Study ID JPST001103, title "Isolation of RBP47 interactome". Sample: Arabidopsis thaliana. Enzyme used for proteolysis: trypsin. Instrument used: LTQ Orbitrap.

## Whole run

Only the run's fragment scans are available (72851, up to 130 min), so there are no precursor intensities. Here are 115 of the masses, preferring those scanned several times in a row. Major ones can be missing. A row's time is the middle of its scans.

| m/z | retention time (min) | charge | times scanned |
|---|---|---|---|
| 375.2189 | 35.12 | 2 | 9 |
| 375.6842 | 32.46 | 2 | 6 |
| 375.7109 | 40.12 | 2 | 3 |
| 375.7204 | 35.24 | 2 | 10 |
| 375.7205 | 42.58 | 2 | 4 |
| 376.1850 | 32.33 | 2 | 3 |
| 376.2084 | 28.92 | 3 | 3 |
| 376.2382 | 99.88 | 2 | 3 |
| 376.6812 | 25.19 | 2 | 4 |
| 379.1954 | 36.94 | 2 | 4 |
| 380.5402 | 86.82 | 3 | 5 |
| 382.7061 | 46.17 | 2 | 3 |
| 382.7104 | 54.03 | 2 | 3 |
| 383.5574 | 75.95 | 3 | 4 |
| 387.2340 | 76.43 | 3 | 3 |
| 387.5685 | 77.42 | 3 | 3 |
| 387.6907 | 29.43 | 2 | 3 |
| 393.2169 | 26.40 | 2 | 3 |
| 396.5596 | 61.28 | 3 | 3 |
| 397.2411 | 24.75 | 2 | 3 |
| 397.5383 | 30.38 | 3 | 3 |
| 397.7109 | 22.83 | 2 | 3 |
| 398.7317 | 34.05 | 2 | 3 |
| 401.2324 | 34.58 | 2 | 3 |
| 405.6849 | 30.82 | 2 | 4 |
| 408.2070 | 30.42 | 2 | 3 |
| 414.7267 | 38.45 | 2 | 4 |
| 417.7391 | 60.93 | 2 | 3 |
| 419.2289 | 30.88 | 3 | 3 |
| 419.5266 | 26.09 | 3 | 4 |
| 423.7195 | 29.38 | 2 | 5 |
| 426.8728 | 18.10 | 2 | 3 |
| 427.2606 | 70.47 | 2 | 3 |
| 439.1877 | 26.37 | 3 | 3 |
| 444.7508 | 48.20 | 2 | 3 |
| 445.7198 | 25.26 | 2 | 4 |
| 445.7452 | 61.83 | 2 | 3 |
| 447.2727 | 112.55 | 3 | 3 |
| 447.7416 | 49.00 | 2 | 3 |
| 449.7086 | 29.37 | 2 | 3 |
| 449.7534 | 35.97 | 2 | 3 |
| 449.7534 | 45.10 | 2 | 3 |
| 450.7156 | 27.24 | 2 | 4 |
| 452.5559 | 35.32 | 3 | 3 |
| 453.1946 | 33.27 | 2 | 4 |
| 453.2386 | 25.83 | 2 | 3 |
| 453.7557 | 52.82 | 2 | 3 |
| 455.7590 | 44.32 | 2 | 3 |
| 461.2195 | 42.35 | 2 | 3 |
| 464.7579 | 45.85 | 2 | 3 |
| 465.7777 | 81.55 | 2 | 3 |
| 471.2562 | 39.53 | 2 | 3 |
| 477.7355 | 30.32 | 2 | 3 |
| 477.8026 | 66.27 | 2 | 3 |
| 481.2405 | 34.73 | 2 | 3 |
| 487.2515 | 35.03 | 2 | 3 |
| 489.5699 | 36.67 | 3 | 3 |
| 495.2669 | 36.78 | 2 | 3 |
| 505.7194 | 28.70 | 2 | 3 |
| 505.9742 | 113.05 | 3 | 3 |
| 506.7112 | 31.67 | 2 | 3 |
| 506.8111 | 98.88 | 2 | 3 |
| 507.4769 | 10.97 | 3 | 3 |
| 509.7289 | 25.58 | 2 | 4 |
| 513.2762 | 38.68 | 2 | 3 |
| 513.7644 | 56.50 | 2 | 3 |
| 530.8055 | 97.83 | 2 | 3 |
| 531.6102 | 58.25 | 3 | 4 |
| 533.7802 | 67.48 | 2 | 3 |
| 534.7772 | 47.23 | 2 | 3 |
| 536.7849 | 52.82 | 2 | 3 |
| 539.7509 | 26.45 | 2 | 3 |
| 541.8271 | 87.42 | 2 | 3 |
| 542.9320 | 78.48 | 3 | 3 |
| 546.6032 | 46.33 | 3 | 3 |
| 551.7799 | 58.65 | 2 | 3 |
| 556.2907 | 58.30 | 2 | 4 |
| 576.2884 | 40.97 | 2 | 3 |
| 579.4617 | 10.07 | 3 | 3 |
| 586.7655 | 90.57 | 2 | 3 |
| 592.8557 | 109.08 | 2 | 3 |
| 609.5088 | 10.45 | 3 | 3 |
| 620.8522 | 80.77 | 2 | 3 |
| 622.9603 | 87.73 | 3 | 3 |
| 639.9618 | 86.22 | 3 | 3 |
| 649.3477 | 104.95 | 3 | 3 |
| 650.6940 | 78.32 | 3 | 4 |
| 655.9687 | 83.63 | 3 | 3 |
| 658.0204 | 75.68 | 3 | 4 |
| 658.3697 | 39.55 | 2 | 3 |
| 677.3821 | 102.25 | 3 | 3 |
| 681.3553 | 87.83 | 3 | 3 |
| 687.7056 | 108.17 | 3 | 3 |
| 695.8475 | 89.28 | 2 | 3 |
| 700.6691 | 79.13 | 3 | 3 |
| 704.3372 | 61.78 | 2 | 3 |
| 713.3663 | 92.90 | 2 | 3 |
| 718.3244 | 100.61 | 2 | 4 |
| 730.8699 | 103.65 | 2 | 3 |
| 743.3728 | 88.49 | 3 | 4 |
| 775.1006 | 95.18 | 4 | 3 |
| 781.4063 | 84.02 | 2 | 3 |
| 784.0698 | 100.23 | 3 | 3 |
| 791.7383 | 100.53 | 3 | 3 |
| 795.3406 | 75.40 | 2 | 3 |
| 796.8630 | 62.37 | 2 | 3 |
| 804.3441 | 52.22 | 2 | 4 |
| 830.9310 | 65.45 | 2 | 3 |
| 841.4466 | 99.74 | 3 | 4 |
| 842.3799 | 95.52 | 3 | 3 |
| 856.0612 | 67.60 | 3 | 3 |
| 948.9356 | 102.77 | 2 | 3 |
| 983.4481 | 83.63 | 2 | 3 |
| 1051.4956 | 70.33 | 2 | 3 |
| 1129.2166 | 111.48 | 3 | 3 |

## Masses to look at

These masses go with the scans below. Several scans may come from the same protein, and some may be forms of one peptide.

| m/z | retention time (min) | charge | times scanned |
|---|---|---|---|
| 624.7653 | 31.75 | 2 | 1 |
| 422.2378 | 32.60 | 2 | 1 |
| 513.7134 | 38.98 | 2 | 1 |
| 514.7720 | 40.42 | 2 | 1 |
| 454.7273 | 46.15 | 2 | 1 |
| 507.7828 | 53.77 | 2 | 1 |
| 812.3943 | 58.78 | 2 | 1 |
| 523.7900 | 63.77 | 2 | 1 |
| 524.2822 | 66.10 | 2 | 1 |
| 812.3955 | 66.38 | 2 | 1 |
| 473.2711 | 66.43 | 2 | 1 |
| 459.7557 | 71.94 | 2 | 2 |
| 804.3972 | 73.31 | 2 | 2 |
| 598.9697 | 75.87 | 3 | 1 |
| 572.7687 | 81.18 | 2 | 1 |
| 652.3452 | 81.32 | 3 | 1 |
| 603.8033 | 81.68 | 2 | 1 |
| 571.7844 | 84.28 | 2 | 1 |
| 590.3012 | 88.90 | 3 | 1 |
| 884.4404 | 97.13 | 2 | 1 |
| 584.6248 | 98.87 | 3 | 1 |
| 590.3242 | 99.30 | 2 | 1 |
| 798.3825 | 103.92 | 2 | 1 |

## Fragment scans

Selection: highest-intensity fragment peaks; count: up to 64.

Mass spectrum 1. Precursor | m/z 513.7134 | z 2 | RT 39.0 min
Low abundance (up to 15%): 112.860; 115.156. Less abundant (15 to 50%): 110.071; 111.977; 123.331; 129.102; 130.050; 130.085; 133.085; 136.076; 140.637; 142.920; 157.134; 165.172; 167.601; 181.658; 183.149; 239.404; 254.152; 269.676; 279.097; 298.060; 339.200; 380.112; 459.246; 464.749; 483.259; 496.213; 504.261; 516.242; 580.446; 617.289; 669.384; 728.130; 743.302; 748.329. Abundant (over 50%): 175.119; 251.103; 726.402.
Candidate sequences:
1. DYMTPEDR | likely, 80%
2. something unlisted | unlikely, 20%
Annotation: 175.12 [y1] | 516.24 [y4] | 617.29 [y5] | 748.33 [y6] | 279.10 [b2] | 251.10 [a2] | 136.08 [Y immonium]

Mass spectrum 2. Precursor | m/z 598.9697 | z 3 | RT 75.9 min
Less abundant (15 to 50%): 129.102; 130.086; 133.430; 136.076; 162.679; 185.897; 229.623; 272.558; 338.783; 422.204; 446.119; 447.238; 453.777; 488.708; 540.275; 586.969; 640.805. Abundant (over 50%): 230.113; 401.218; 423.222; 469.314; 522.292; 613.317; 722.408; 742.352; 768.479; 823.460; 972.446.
Candidate sequences:
1. MRPLDETETTVVFEK | confident, 99%
Annotation: 423.22 [y3] | 522.29 [y4] | 722.41 [y6] | 823.46 [y7] | 613.32 [b5] | 742.35 [b6] | 422.20 [b7^2] | 972.45 [b8] | 129.10 [y1-H2O] | 130.09 [y1-NH3] | 640.81 [y11-NH3^2]

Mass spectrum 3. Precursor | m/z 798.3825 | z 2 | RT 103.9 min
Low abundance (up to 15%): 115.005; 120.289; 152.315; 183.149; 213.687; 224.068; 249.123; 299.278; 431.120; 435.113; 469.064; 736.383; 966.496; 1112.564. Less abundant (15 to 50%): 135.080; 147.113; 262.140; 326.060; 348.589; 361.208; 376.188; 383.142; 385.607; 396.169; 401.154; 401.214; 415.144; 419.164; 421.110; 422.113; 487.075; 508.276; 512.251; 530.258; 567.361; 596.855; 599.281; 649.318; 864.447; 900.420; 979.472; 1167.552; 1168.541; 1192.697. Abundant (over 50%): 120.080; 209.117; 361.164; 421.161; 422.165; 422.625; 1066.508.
Candidate sequences:
1. (-17.03)-QGLFTSDQDLFVDK | confident, 99%
Annotation: 147.11 [y1] | 262.14 [y2] | 361.21 [y3] | 508.28 [y4] | 736.38 [y6] | 864.45 [y7] | 979.47 [y8] | 1066.51 [y9] | 1167.55 [y10] | 530.26 [b5] | 512.25 [b5-H2O] | 599.28 [b6-H2O] | 376.19 [internal DLF] | 120.08 [F immonium]

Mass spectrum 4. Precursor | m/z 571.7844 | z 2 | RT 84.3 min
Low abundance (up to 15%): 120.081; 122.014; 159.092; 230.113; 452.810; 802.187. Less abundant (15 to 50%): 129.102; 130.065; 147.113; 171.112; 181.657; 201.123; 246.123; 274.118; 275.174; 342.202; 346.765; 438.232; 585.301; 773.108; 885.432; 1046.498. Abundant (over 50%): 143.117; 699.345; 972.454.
Candidate sequences:
1. GLSWNFYQK | confident, 99%
Annotation: 147.11 [y1] | 275.17 [y2] | 438.23 [y3] | 585.30 [y4] | 699.35 [y5] | 885.43 [y6] | 972.45 [y7] | 171.11 [b2] | 129.10 [y1-H2O] | 143.12 [a2] | 201.12 [internal LS] | 246.12 [internal SW-CO] | 274.12 [internal SW] | 120.08 [F immonium] | 159.09 [W immonium]

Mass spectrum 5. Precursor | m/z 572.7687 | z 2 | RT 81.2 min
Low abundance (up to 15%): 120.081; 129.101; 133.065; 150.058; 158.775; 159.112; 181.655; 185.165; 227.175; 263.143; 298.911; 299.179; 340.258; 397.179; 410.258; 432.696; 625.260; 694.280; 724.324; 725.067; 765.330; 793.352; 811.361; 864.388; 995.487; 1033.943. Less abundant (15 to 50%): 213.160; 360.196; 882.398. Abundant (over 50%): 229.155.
Candidate sequences:
1. SHDGDIVSAIM | confident, 99%
Annotation: 150.06 [y1] | 263.14 [y2] | 625.26 [b6] | 724.32 [b7] | 811.36 [b8] | 882.40 [b9] | 995.49 [b10] | 793.35 [b8-H2O] | 397.18 [b8-H2O^2] | 864.39 [b9-H2O] | 432.70 [b9-H2O^2]

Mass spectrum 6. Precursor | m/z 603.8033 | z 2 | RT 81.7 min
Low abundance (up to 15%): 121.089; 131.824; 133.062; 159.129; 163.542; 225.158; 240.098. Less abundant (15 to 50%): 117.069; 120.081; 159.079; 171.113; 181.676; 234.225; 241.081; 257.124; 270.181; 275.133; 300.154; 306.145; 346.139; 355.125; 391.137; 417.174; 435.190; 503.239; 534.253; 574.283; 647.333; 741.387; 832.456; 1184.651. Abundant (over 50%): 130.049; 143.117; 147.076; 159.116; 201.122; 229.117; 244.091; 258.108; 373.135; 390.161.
Candidate sequences:
1. GIVESFAIDQQ | confident, 99%
Annotation: 147.08 [y1] | 275.13 [y2] | 390.16 [y3] | 503.24 [y4] | 574.28 [y5] | 171.11 [b2] | 270.18 [b3] | 130.05 [y1-NH3] | 257.12 [y2-H2O] | 258.11 [y2-NH3] | 373.14 [y3-NH3] | 143.12 [a2] | 201.12 [internal VE-CO] | 229.12 [internal VE] | 244.09 [internal DQ] | 300.15 [internal AID] | 306.15 [internal SFA] | 120.08 [F immonium]

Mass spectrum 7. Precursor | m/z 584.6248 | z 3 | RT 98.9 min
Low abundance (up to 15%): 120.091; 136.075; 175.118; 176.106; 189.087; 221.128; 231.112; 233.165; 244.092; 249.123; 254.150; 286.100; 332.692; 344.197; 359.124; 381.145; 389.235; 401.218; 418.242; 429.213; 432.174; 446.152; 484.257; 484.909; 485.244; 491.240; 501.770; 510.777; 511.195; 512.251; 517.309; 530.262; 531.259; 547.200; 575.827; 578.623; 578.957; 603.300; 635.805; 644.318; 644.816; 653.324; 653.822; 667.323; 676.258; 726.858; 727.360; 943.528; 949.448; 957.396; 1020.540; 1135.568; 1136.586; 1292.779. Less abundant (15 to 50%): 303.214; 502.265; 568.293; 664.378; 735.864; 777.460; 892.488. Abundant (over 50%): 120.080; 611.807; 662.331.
Relative to scan 3, the neutral mass is about 156.10 Da heavier. The peaks in common include scan 3's b5. Moved by the same mass: that scan's y1 to 303.21 (y2 here), y2 to 418.24 (y3 here), y3 to 517.31 (y4 here), y4 to 664.38 (y5 here), y6 to 892.49 (y7 here).
Candidate sequences:
1. (-17.03)-QGLFTSDQDLFVDKR | confident, 99%
Annotation: 175.12 [y1] | 303.21 [y2] | 418.24 [y3] | 517.31 [y4] | 664.38 [y5] | 332.69 [y5^2] | 777.46 [y6] | 389.24 [y6^2] | 892.49 [y7] | 1020.54 [y8] | 510.78 [y8^2] | 1135.57 [y9] | 568.29 [y9^2] | 611.81 [y10^2] | 662.33 [y11^2] | 735.86 [y12^2] | 429.21 [b4] | 530.26 [b5] | 401.22 [y3-NH3] | 501.77 [y8-H2O^2] | 502.27 [y8-NH3^2] | 653.32 [y11-H2O^2] | 653.82 [y11-NH3^2] | 726.86 [y12-H2O^2] | 512.25 [b5-H2O] | 957.40 [b9-H2O] | 254.15 [a3] | 578.62 [precursor-H2O^3] | 189.09 [internal TS] | 221.13 [internal FT-CO] | 231.11 [internal FT-H2O] | 244.09 [internal DQ] | 249.12 [internal FT] | 432.17 [internal TSDQ] | 446.15 [internal SDQD] | 120.08 [F immonium] | 578.96 [precursor-H2O^3+i] | 727.36 [y12-H2O^2+i]

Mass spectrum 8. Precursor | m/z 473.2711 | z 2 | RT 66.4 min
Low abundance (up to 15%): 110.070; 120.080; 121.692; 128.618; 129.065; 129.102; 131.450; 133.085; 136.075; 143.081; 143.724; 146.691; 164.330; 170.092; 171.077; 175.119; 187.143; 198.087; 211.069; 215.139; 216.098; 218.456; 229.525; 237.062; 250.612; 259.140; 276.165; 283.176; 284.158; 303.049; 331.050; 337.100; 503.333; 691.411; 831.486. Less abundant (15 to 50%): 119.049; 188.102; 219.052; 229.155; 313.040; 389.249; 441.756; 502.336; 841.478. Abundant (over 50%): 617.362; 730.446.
Candidate sequences:
1. NTIDLLTR | confident, 99%
Annotation: 175.12 [y1] | 276.17 [y2] | 389.25 [y3] | 502.34 [y4] | 617.36 [y5] | 730.45 [y6] | 831.49 [y7] | 216.10 [b2] | 259.14 [y2-NH3] | 198.09 [b2-H2O] | 188.10 [a2] | 187.14 [internal TI-CO] | 215.14 [internal TI]

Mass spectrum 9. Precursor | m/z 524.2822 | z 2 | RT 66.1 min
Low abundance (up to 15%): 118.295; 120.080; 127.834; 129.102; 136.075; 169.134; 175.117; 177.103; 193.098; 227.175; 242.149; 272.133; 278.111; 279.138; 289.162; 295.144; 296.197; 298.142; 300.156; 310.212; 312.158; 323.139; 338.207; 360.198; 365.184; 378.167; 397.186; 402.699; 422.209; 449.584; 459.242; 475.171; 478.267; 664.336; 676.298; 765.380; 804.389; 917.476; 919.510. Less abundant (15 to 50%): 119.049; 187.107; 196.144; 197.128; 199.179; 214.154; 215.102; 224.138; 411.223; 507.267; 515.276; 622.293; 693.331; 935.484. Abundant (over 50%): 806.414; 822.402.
Candidate sequences:
1. QLIADFANR | confident, 99%
Annotation: 175.12 [y1] | 289.16 [y2] | 360.20 [y3] | 507.27 [y4] | 622.29 [y5] | 693.33 [y6] | 806.41 [y7] | 242.15 [b2] | 272.13 [y2-NH3] | 676.30 [y6-NH3] | 224.14 [b2-H2O] | 338.21 [b3-NH3] | 214.15 [a2] | 515.28 [precursor-H2O^2] | 300.16 [internal IAD] | 120.08 [F immonium]

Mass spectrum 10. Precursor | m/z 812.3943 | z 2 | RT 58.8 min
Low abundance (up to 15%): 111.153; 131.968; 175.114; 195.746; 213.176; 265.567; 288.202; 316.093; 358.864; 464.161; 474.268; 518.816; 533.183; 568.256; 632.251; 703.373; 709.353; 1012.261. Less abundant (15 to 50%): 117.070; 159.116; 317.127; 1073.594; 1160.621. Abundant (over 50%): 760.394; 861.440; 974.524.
Candidate sequences:
1. MGQM(+15.99)SVLTGTQGEIR | confident, 98%
Annotation: 288.20 [y2] | 474.27 [y4] | 703.37 [y6] | 760.39 [y7] | 861.44 [y8] | 974.52 [y9] | 1073.59 [y10] | 1160.62 [y11] | 317.13 [b3] | 464.16 [b4] | 709.35 [y13-H2O^2] | 533.18 [b5-H2O] | 632.25 [b6-H2O]

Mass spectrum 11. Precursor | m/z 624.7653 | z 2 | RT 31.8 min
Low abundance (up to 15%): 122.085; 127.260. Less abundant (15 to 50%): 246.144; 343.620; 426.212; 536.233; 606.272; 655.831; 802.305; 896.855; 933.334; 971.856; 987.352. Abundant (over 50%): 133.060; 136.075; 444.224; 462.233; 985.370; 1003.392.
Candidate sequences: unidentified

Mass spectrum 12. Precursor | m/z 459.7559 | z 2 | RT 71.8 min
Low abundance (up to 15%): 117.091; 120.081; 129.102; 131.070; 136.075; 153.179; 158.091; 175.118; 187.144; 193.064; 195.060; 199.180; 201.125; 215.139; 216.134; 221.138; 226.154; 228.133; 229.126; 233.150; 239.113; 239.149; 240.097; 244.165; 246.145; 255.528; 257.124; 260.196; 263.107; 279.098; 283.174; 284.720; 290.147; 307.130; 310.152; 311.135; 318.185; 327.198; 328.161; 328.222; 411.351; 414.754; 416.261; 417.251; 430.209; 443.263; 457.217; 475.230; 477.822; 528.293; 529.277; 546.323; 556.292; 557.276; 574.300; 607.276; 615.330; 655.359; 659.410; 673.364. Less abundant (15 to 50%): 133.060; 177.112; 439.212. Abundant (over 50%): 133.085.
Candidate sequences:
1. QQAFVVIN | confident, 99%
Annotation: 133.06 [y1] | 246.15 [y2] | 257.12 [b2] | 328.16 [b3] | 475.23 [b4] | 574.30 [b5] | 673.36 [b6] | 228.13 [y2-H2O] | 239.11 [b2-H2O] | 240.10 [b2-NH3] | 310.15 [b3-H2O] | 311.14 [b3-NH3] | 457.22 [b4-H2O] | 556.29 [b5-H2O] | 557.28 [b5-NH3] | 655.36 [b6-H2O] | 229.13 [a2] | 417.25 [internal AFVV] | 120.08 [F immonium]

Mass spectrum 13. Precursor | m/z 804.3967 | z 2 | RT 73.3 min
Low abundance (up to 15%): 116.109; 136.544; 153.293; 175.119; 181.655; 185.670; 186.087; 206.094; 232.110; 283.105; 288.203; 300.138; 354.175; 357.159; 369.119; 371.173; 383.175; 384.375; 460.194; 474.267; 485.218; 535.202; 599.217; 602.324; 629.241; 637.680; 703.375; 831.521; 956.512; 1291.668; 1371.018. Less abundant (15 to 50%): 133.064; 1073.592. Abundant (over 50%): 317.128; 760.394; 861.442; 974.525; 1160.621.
Relative to scan 10, the neutral mass is about 16.00 Da lighter. Shared peaks include scan 10's y2, y4, y6, y7, y8, y9, y10 and y11.
Candidate sequences:
1. MGQMSVLTGTQGEIR | confident, 99%
Annotation: 175.12 [y1] | 288.20 [y2] | 474.27 [y4] | 602.32 [y5] | 703.38 [y6] | 760.39 [y7] | 861.44 [y8] | 974.53 [y9] | 1073.59 [y10] | 1160.62 [y11] | 1291.67 [y12] | 317.13 [b3] | 535.20 [b5] | 956.51 [y9-H2O] | 186.09 [internal GQ]

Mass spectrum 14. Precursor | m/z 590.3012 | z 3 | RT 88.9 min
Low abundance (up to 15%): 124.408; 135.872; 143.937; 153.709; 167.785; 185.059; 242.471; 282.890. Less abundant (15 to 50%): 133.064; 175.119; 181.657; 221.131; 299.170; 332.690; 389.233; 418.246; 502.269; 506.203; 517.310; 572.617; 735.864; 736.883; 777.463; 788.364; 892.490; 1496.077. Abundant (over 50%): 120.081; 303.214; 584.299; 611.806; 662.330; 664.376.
Relative to scan 7, the neutral mass is about 17.03 Da heavier. Shared peaks include scan 7's y5, y5^2, y6, y6^2, y7, y10^2, y11^2 and y12^2.
Candidate sequences:
1. QGLFTSDQDLFVDKR | confident, 99%
Annotation: 175.12 [y1] | 303.21 [y2] | 418.25 [y3] | 517.31 [y4] | 664.38 [y5] | 332.69 [y5^2] | 777.46 [y6] | 389.23 [y6^2] | 892.49 [y7] | 611.81 [y10^2] | 662.33 [y11^2] | 735.86 [y12^2] | 299.17 [b3] | 502.27 [y8-NH3^2] | 584.30 [precursor-H2O^3] | 120.08 [F immonium]

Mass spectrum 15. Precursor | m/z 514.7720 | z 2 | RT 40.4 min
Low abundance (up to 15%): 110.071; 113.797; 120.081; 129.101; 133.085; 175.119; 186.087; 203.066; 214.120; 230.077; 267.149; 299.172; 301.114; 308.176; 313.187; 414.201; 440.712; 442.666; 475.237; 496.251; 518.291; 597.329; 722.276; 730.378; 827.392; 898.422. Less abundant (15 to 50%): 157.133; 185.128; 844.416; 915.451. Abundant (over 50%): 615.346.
Candidate sequences:
1. LANDPTIER | confident, 99%
Annotation: 175.12 [y1] | 518.29 [y4] | 615.35 [y5] | 308.18 [y5^2] | 730.38 [y6] | 844.42 [y7] | 915.45 [y8] | 185.13 [b2] | 299.17 [b3] | 414.20 [b4] | 597.33 [y5-H2O] | 827.39 [y7-NH3] | 898.42 [y8-NH3] | 157.13 [a2] | 186.09 [internal AN] | 230.08 [internal ND] | 301.11 [internal AND]

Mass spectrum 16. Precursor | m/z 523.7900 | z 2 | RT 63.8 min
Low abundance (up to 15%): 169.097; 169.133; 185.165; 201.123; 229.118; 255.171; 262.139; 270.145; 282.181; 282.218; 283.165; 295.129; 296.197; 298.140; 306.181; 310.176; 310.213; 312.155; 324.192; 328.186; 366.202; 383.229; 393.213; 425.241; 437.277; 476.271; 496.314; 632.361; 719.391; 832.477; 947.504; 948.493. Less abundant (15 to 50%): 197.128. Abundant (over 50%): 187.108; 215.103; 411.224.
Candidate sequences:
1. VDISGVTLDK | confident, 99%
Annotation: 262.14 [y2] | 476.27 [y4] | 632.36 [y6] | 719.39 [y7] | 832.48 [y8] | 947.50 [y9] | 215.10 [b2] | 328.19 [b3] | 310.18 [b3-H2O] | 187.11 [a2] | 201.12 [internal IS] | 229.12 [internal DI]

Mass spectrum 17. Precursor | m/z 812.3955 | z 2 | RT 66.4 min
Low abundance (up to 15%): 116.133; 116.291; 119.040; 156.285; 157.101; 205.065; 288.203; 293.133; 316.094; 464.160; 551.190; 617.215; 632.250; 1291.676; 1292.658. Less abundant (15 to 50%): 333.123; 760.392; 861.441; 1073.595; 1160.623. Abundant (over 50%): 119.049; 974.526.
The same precursor as scan 10, but 8 min later. A modification may sit on another residue here, which would move the fragments between the two sites. The peaks in common include scan 10's b4, y2, y7, y8, y9, y10 and y11.
Candidate sequences:
1. M(+15.99)GQMSVLTGTQGEIR | confident, 99%
Annotation: 288.20 [y2] | 760.39 [y7] | 861.44 [y8] | 974.53 [y9] | 1073.60 [y10] | 1160.62 [y11] | 1291.68 [y12] | 205.07 [b2] | 333.12 [b3] | 464.16 [b4] | 551.19 [b5] | 316.09 [b3-NH3] | 632.25 [b6-H2O]

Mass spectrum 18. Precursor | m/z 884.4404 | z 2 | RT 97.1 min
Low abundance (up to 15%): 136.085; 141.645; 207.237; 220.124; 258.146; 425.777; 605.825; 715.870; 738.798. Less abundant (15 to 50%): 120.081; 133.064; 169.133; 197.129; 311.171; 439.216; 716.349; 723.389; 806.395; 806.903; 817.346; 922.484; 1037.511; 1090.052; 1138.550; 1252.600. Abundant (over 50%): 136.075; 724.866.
Candidate sequences:
1. VGYPVNTDALDALYEK | probable, 90%
Annotation: 439.22 [y3] | 922.48 [y8] | 1037.51 [y9] | 1138.55 [y10] | 1252.60 [y11] | 724.87 [y13^2] | 806.40 [y14^2] | 258.15 [y2-H2O] | 716.35 [y13-NH3^2] | 169.13 [internal PV-CO] | 197.13 [internal PV] | 311.17 [internal PVN] | 136.08 [Y immonium] | 806.90 [y14^2+i]

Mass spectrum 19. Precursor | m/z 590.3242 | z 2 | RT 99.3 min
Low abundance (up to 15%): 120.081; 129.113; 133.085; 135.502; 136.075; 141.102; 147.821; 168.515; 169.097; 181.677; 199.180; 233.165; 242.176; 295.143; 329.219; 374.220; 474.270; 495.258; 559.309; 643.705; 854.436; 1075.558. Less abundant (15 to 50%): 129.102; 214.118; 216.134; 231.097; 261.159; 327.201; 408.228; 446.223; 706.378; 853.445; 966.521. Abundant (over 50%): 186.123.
Candidate sequences:
1. NVLFFISKPD | confident, 99%
Annotation: 231.10 [y2] | 446.22 [y4] | 559.31 [y5] | 706.38 [y6] | 853.45 [y7] | 966.52 [y8] | 214.12 [b2] | 327.20 [b3] | 474.27 [b4] | 186.12 [a2] | 216.13 [internal SK] | 233.17 [internal LF-CO] | 261.16 [internal LF] | 295.14 [internal FF] | 329.22 [internal ISK] | 408.23 [internal LFF] | 495.26 [internal FFIS] | 120.08 [F immonium]

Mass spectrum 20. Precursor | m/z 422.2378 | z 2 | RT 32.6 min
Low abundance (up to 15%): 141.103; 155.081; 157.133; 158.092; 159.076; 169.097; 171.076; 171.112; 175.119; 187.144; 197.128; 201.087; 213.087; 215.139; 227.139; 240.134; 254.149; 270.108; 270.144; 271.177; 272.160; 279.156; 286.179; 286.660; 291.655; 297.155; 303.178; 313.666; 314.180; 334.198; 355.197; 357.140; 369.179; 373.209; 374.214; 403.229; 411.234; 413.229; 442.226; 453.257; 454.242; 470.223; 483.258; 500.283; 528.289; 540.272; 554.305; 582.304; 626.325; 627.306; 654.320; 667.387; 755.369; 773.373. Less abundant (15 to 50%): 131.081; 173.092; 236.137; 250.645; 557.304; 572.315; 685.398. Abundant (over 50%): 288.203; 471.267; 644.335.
Candidate sequences:
1. SAITPAAGR | confident, 99%
Annotation: 175.12 [y1] | 303.18 [y3] | 374.21 [y4] | 471.27 [y5] | 236.14 [y5^2] | 572.32 [y6] | 286.66 [y6^2] | 685.40 [y7] | 159.08 [b2] | 272.16 [b3] | 373.21 [b4] | 158.09 [y1-NH3] | 454.24 [y5-NH3] | 554.31 [y6-H2O] | 667.39 [y7-H2O] | 334.20 [y7-H2O^2] | 254.15 [b3-H2O] | 355.20 [b4-H2O] | 131.08 [a2] | 413.23 [precursor-H2O^2] | 141.10 [internal PA-CO] | 169.10 [internal PA] | 187.14 [internal IT-CO] | 197.13 [internal IT-H2O] | 215.14 [internal IT] | 240.13 [internal PAA] | 270.14 [internal TPA] | 297.16 [internal PAAG]

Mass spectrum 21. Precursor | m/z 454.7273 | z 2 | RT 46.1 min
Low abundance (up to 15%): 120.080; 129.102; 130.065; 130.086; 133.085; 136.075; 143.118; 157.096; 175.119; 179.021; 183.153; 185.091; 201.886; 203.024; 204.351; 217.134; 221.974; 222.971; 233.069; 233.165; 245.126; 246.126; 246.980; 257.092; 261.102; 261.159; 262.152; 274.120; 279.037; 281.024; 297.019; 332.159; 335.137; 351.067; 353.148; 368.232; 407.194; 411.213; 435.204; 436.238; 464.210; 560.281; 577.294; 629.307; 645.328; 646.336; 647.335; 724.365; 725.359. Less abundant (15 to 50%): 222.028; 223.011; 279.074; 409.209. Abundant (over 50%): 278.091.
Candidate sequences:
1. SPFLSDSR | probable, 90%
Annotation: 175.12 [y1] | 262.15 [y2] | 464.21 [y4] | 577.29 [y5] | 724.37 [y6] | 411.21 [y7^2] | 185.09 [b2] | 332.16 [b3] | 245.13 [y2-NH3] | 157.10 [a2] | 120.08 [F immonium]

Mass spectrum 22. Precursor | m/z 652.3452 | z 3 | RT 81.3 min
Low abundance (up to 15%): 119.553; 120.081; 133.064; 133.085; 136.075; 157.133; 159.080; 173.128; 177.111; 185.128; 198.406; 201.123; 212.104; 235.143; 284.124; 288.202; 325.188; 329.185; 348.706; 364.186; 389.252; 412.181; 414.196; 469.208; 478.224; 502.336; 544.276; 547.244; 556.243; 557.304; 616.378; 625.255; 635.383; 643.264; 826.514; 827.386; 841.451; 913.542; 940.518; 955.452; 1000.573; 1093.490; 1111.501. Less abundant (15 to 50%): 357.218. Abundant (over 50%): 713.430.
Candidate sequences:
1. LAGSASGPGEQSSIPNLTLR | confident, 99%
Annotation: 288.20 [y2] | 389.25 [y3] | 502.34 [y4] | 616.38 [y5] | 713.43 [y6] | 357.22 [y6^2] | 826.51 [y7] | 913.54 [y8] | 1000.57 [y9] | 185.13 [b2] | 329.19 [b4] | 544.28 [b7] | 827.39 [b10] | 955.45 [b11] | 348.71 [y6-NH3^2] | 1111.50 [b13-H2O] | 157.13 [a2] | 173.13 [internal SI-CO] | 201.12 [internal SI] | 212.10 [internal PN] | 284.12 [internal PGE] | 325.19 [internal IPN] | 412.18 [internal PGEQ]

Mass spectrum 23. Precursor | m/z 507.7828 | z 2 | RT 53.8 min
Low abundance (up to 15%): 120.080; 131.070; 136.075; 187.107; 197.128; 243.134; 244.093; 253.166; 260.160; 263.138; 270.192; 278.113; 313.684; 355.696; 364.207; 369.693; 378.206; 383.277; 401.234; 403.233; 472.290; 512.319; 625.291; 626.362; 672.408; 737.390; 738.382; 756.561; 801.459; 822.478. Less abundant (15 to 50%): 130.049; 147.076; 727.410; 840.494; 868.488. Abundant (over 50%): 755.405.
Candidate sequences:
1. IRLENEIQ | confident, 99%
Annotation: 147.08 [y1] | 260.16 [y2] | 270.19 [b2] | 383.28 [b3] | 512.32 [b4] | 626.36 [b5] | 313.68 [b5^2] | 755.41 [b6] | 378.21 [b6^2] | 868.49 [b7] | 130.05 [y1-NH3] | 243.13 [y2-NH3] | 253.17 [b2-NH3] | 737.39 [b6-H2O] | 738.38 [b6-NH3] | 369.69 [b6-NH3^2] | 727.41 [a6] | 840.49 [a7] | 244.09 [internal EN]

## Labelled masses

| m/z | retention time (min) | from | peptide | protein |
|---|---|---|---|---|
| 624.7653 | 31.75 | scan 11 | unknown | - |
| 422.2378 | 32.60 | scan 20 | SAITPAAGR | - |
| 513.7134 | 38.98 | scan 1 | DYMTPEDR (uncertain) | TIC100, if the peptide is right |
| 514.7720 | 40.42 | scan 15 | LANDPTIER | VHA-B3 (or a close relative) |
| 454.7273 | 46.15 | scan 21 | SPFLSDSR | At2g42690 |
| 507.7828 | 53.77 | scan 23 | IRLENEIQ | KRT10 of Homo sapiens (or a close relative), a contaminant |
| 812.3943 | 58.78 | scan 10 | MGQM(+15.99)SVLTGTQGEIR | PER12 |
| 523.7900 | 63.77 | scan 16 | VDISGVTLDK | RPL6C (or a close relative) |
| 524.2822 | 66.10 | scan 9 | QLIADFANR | PER12 |
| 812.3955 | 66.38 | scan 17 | M(+15.99)GQMSVLTGTQGEIR | PER12 |
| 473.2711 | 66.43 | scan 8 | NTIDLLTR | At2g42690 |
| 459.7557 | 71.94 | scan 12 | QQAFVVIN | PER12 |
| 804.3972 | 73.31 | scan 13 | MGQMSVLTGTQGEIR | PER12 |
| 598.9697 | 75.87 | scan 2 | MRPLDETETTVVFEK | 60S ribosome subunit biogenesis protein NIP7 homolog (A0A178UZN8) |
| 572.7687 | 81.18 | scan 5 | SHDGDIVSAIM | At3g49470 |
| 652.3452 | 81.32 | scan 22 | LAGSASGPGEQSSIPNLTLR | PER12 |
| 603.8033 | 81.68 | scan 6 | GIVESFAIDQQ | PER12 |
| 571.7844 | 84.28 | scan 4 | GLSWNFYQK | PER12 |
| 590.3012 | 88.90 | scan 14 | QGLFTSDQDLFVDKR | PER12 |
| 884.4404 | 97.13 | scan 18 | VGYPVNTDALDALYEK | LTA2 |
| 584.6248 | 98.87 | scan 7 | (-17.03)-QGLFTSDQDLFVDKR | PER12 |
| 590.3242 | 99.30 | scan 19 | NVLFFISKPD | At3g49470 |
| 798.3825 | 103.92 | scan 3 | (-17.03)-QGLFTSDQDLFVDK | PER12 |

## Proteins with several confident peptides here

- Scans 3, 4, 6, 7, 9, 10, 12, 13, 14, 17 and 22: 8 peptides of Peroxidase 12 (PER12, Q96520). These scans cover residues 43-51, 97-124, 191-199, 278-292, 295-305 and 318-332 of its 358 residues.
- Scans 5 and 19: 2 peptides of Nascent polypeptide-associated complex subunit alpha-like protein 2 (At3g49470, Q94JX9). These scans cover residues 101-110 and 203-213 of its 217 residues.
- Scans 8 and 21: 2 peptides of Phospholipase A1-IIdelta (At2g42690, Q9SJI7). These scans cover residues 294-301 and 323-330 of its 412 residues.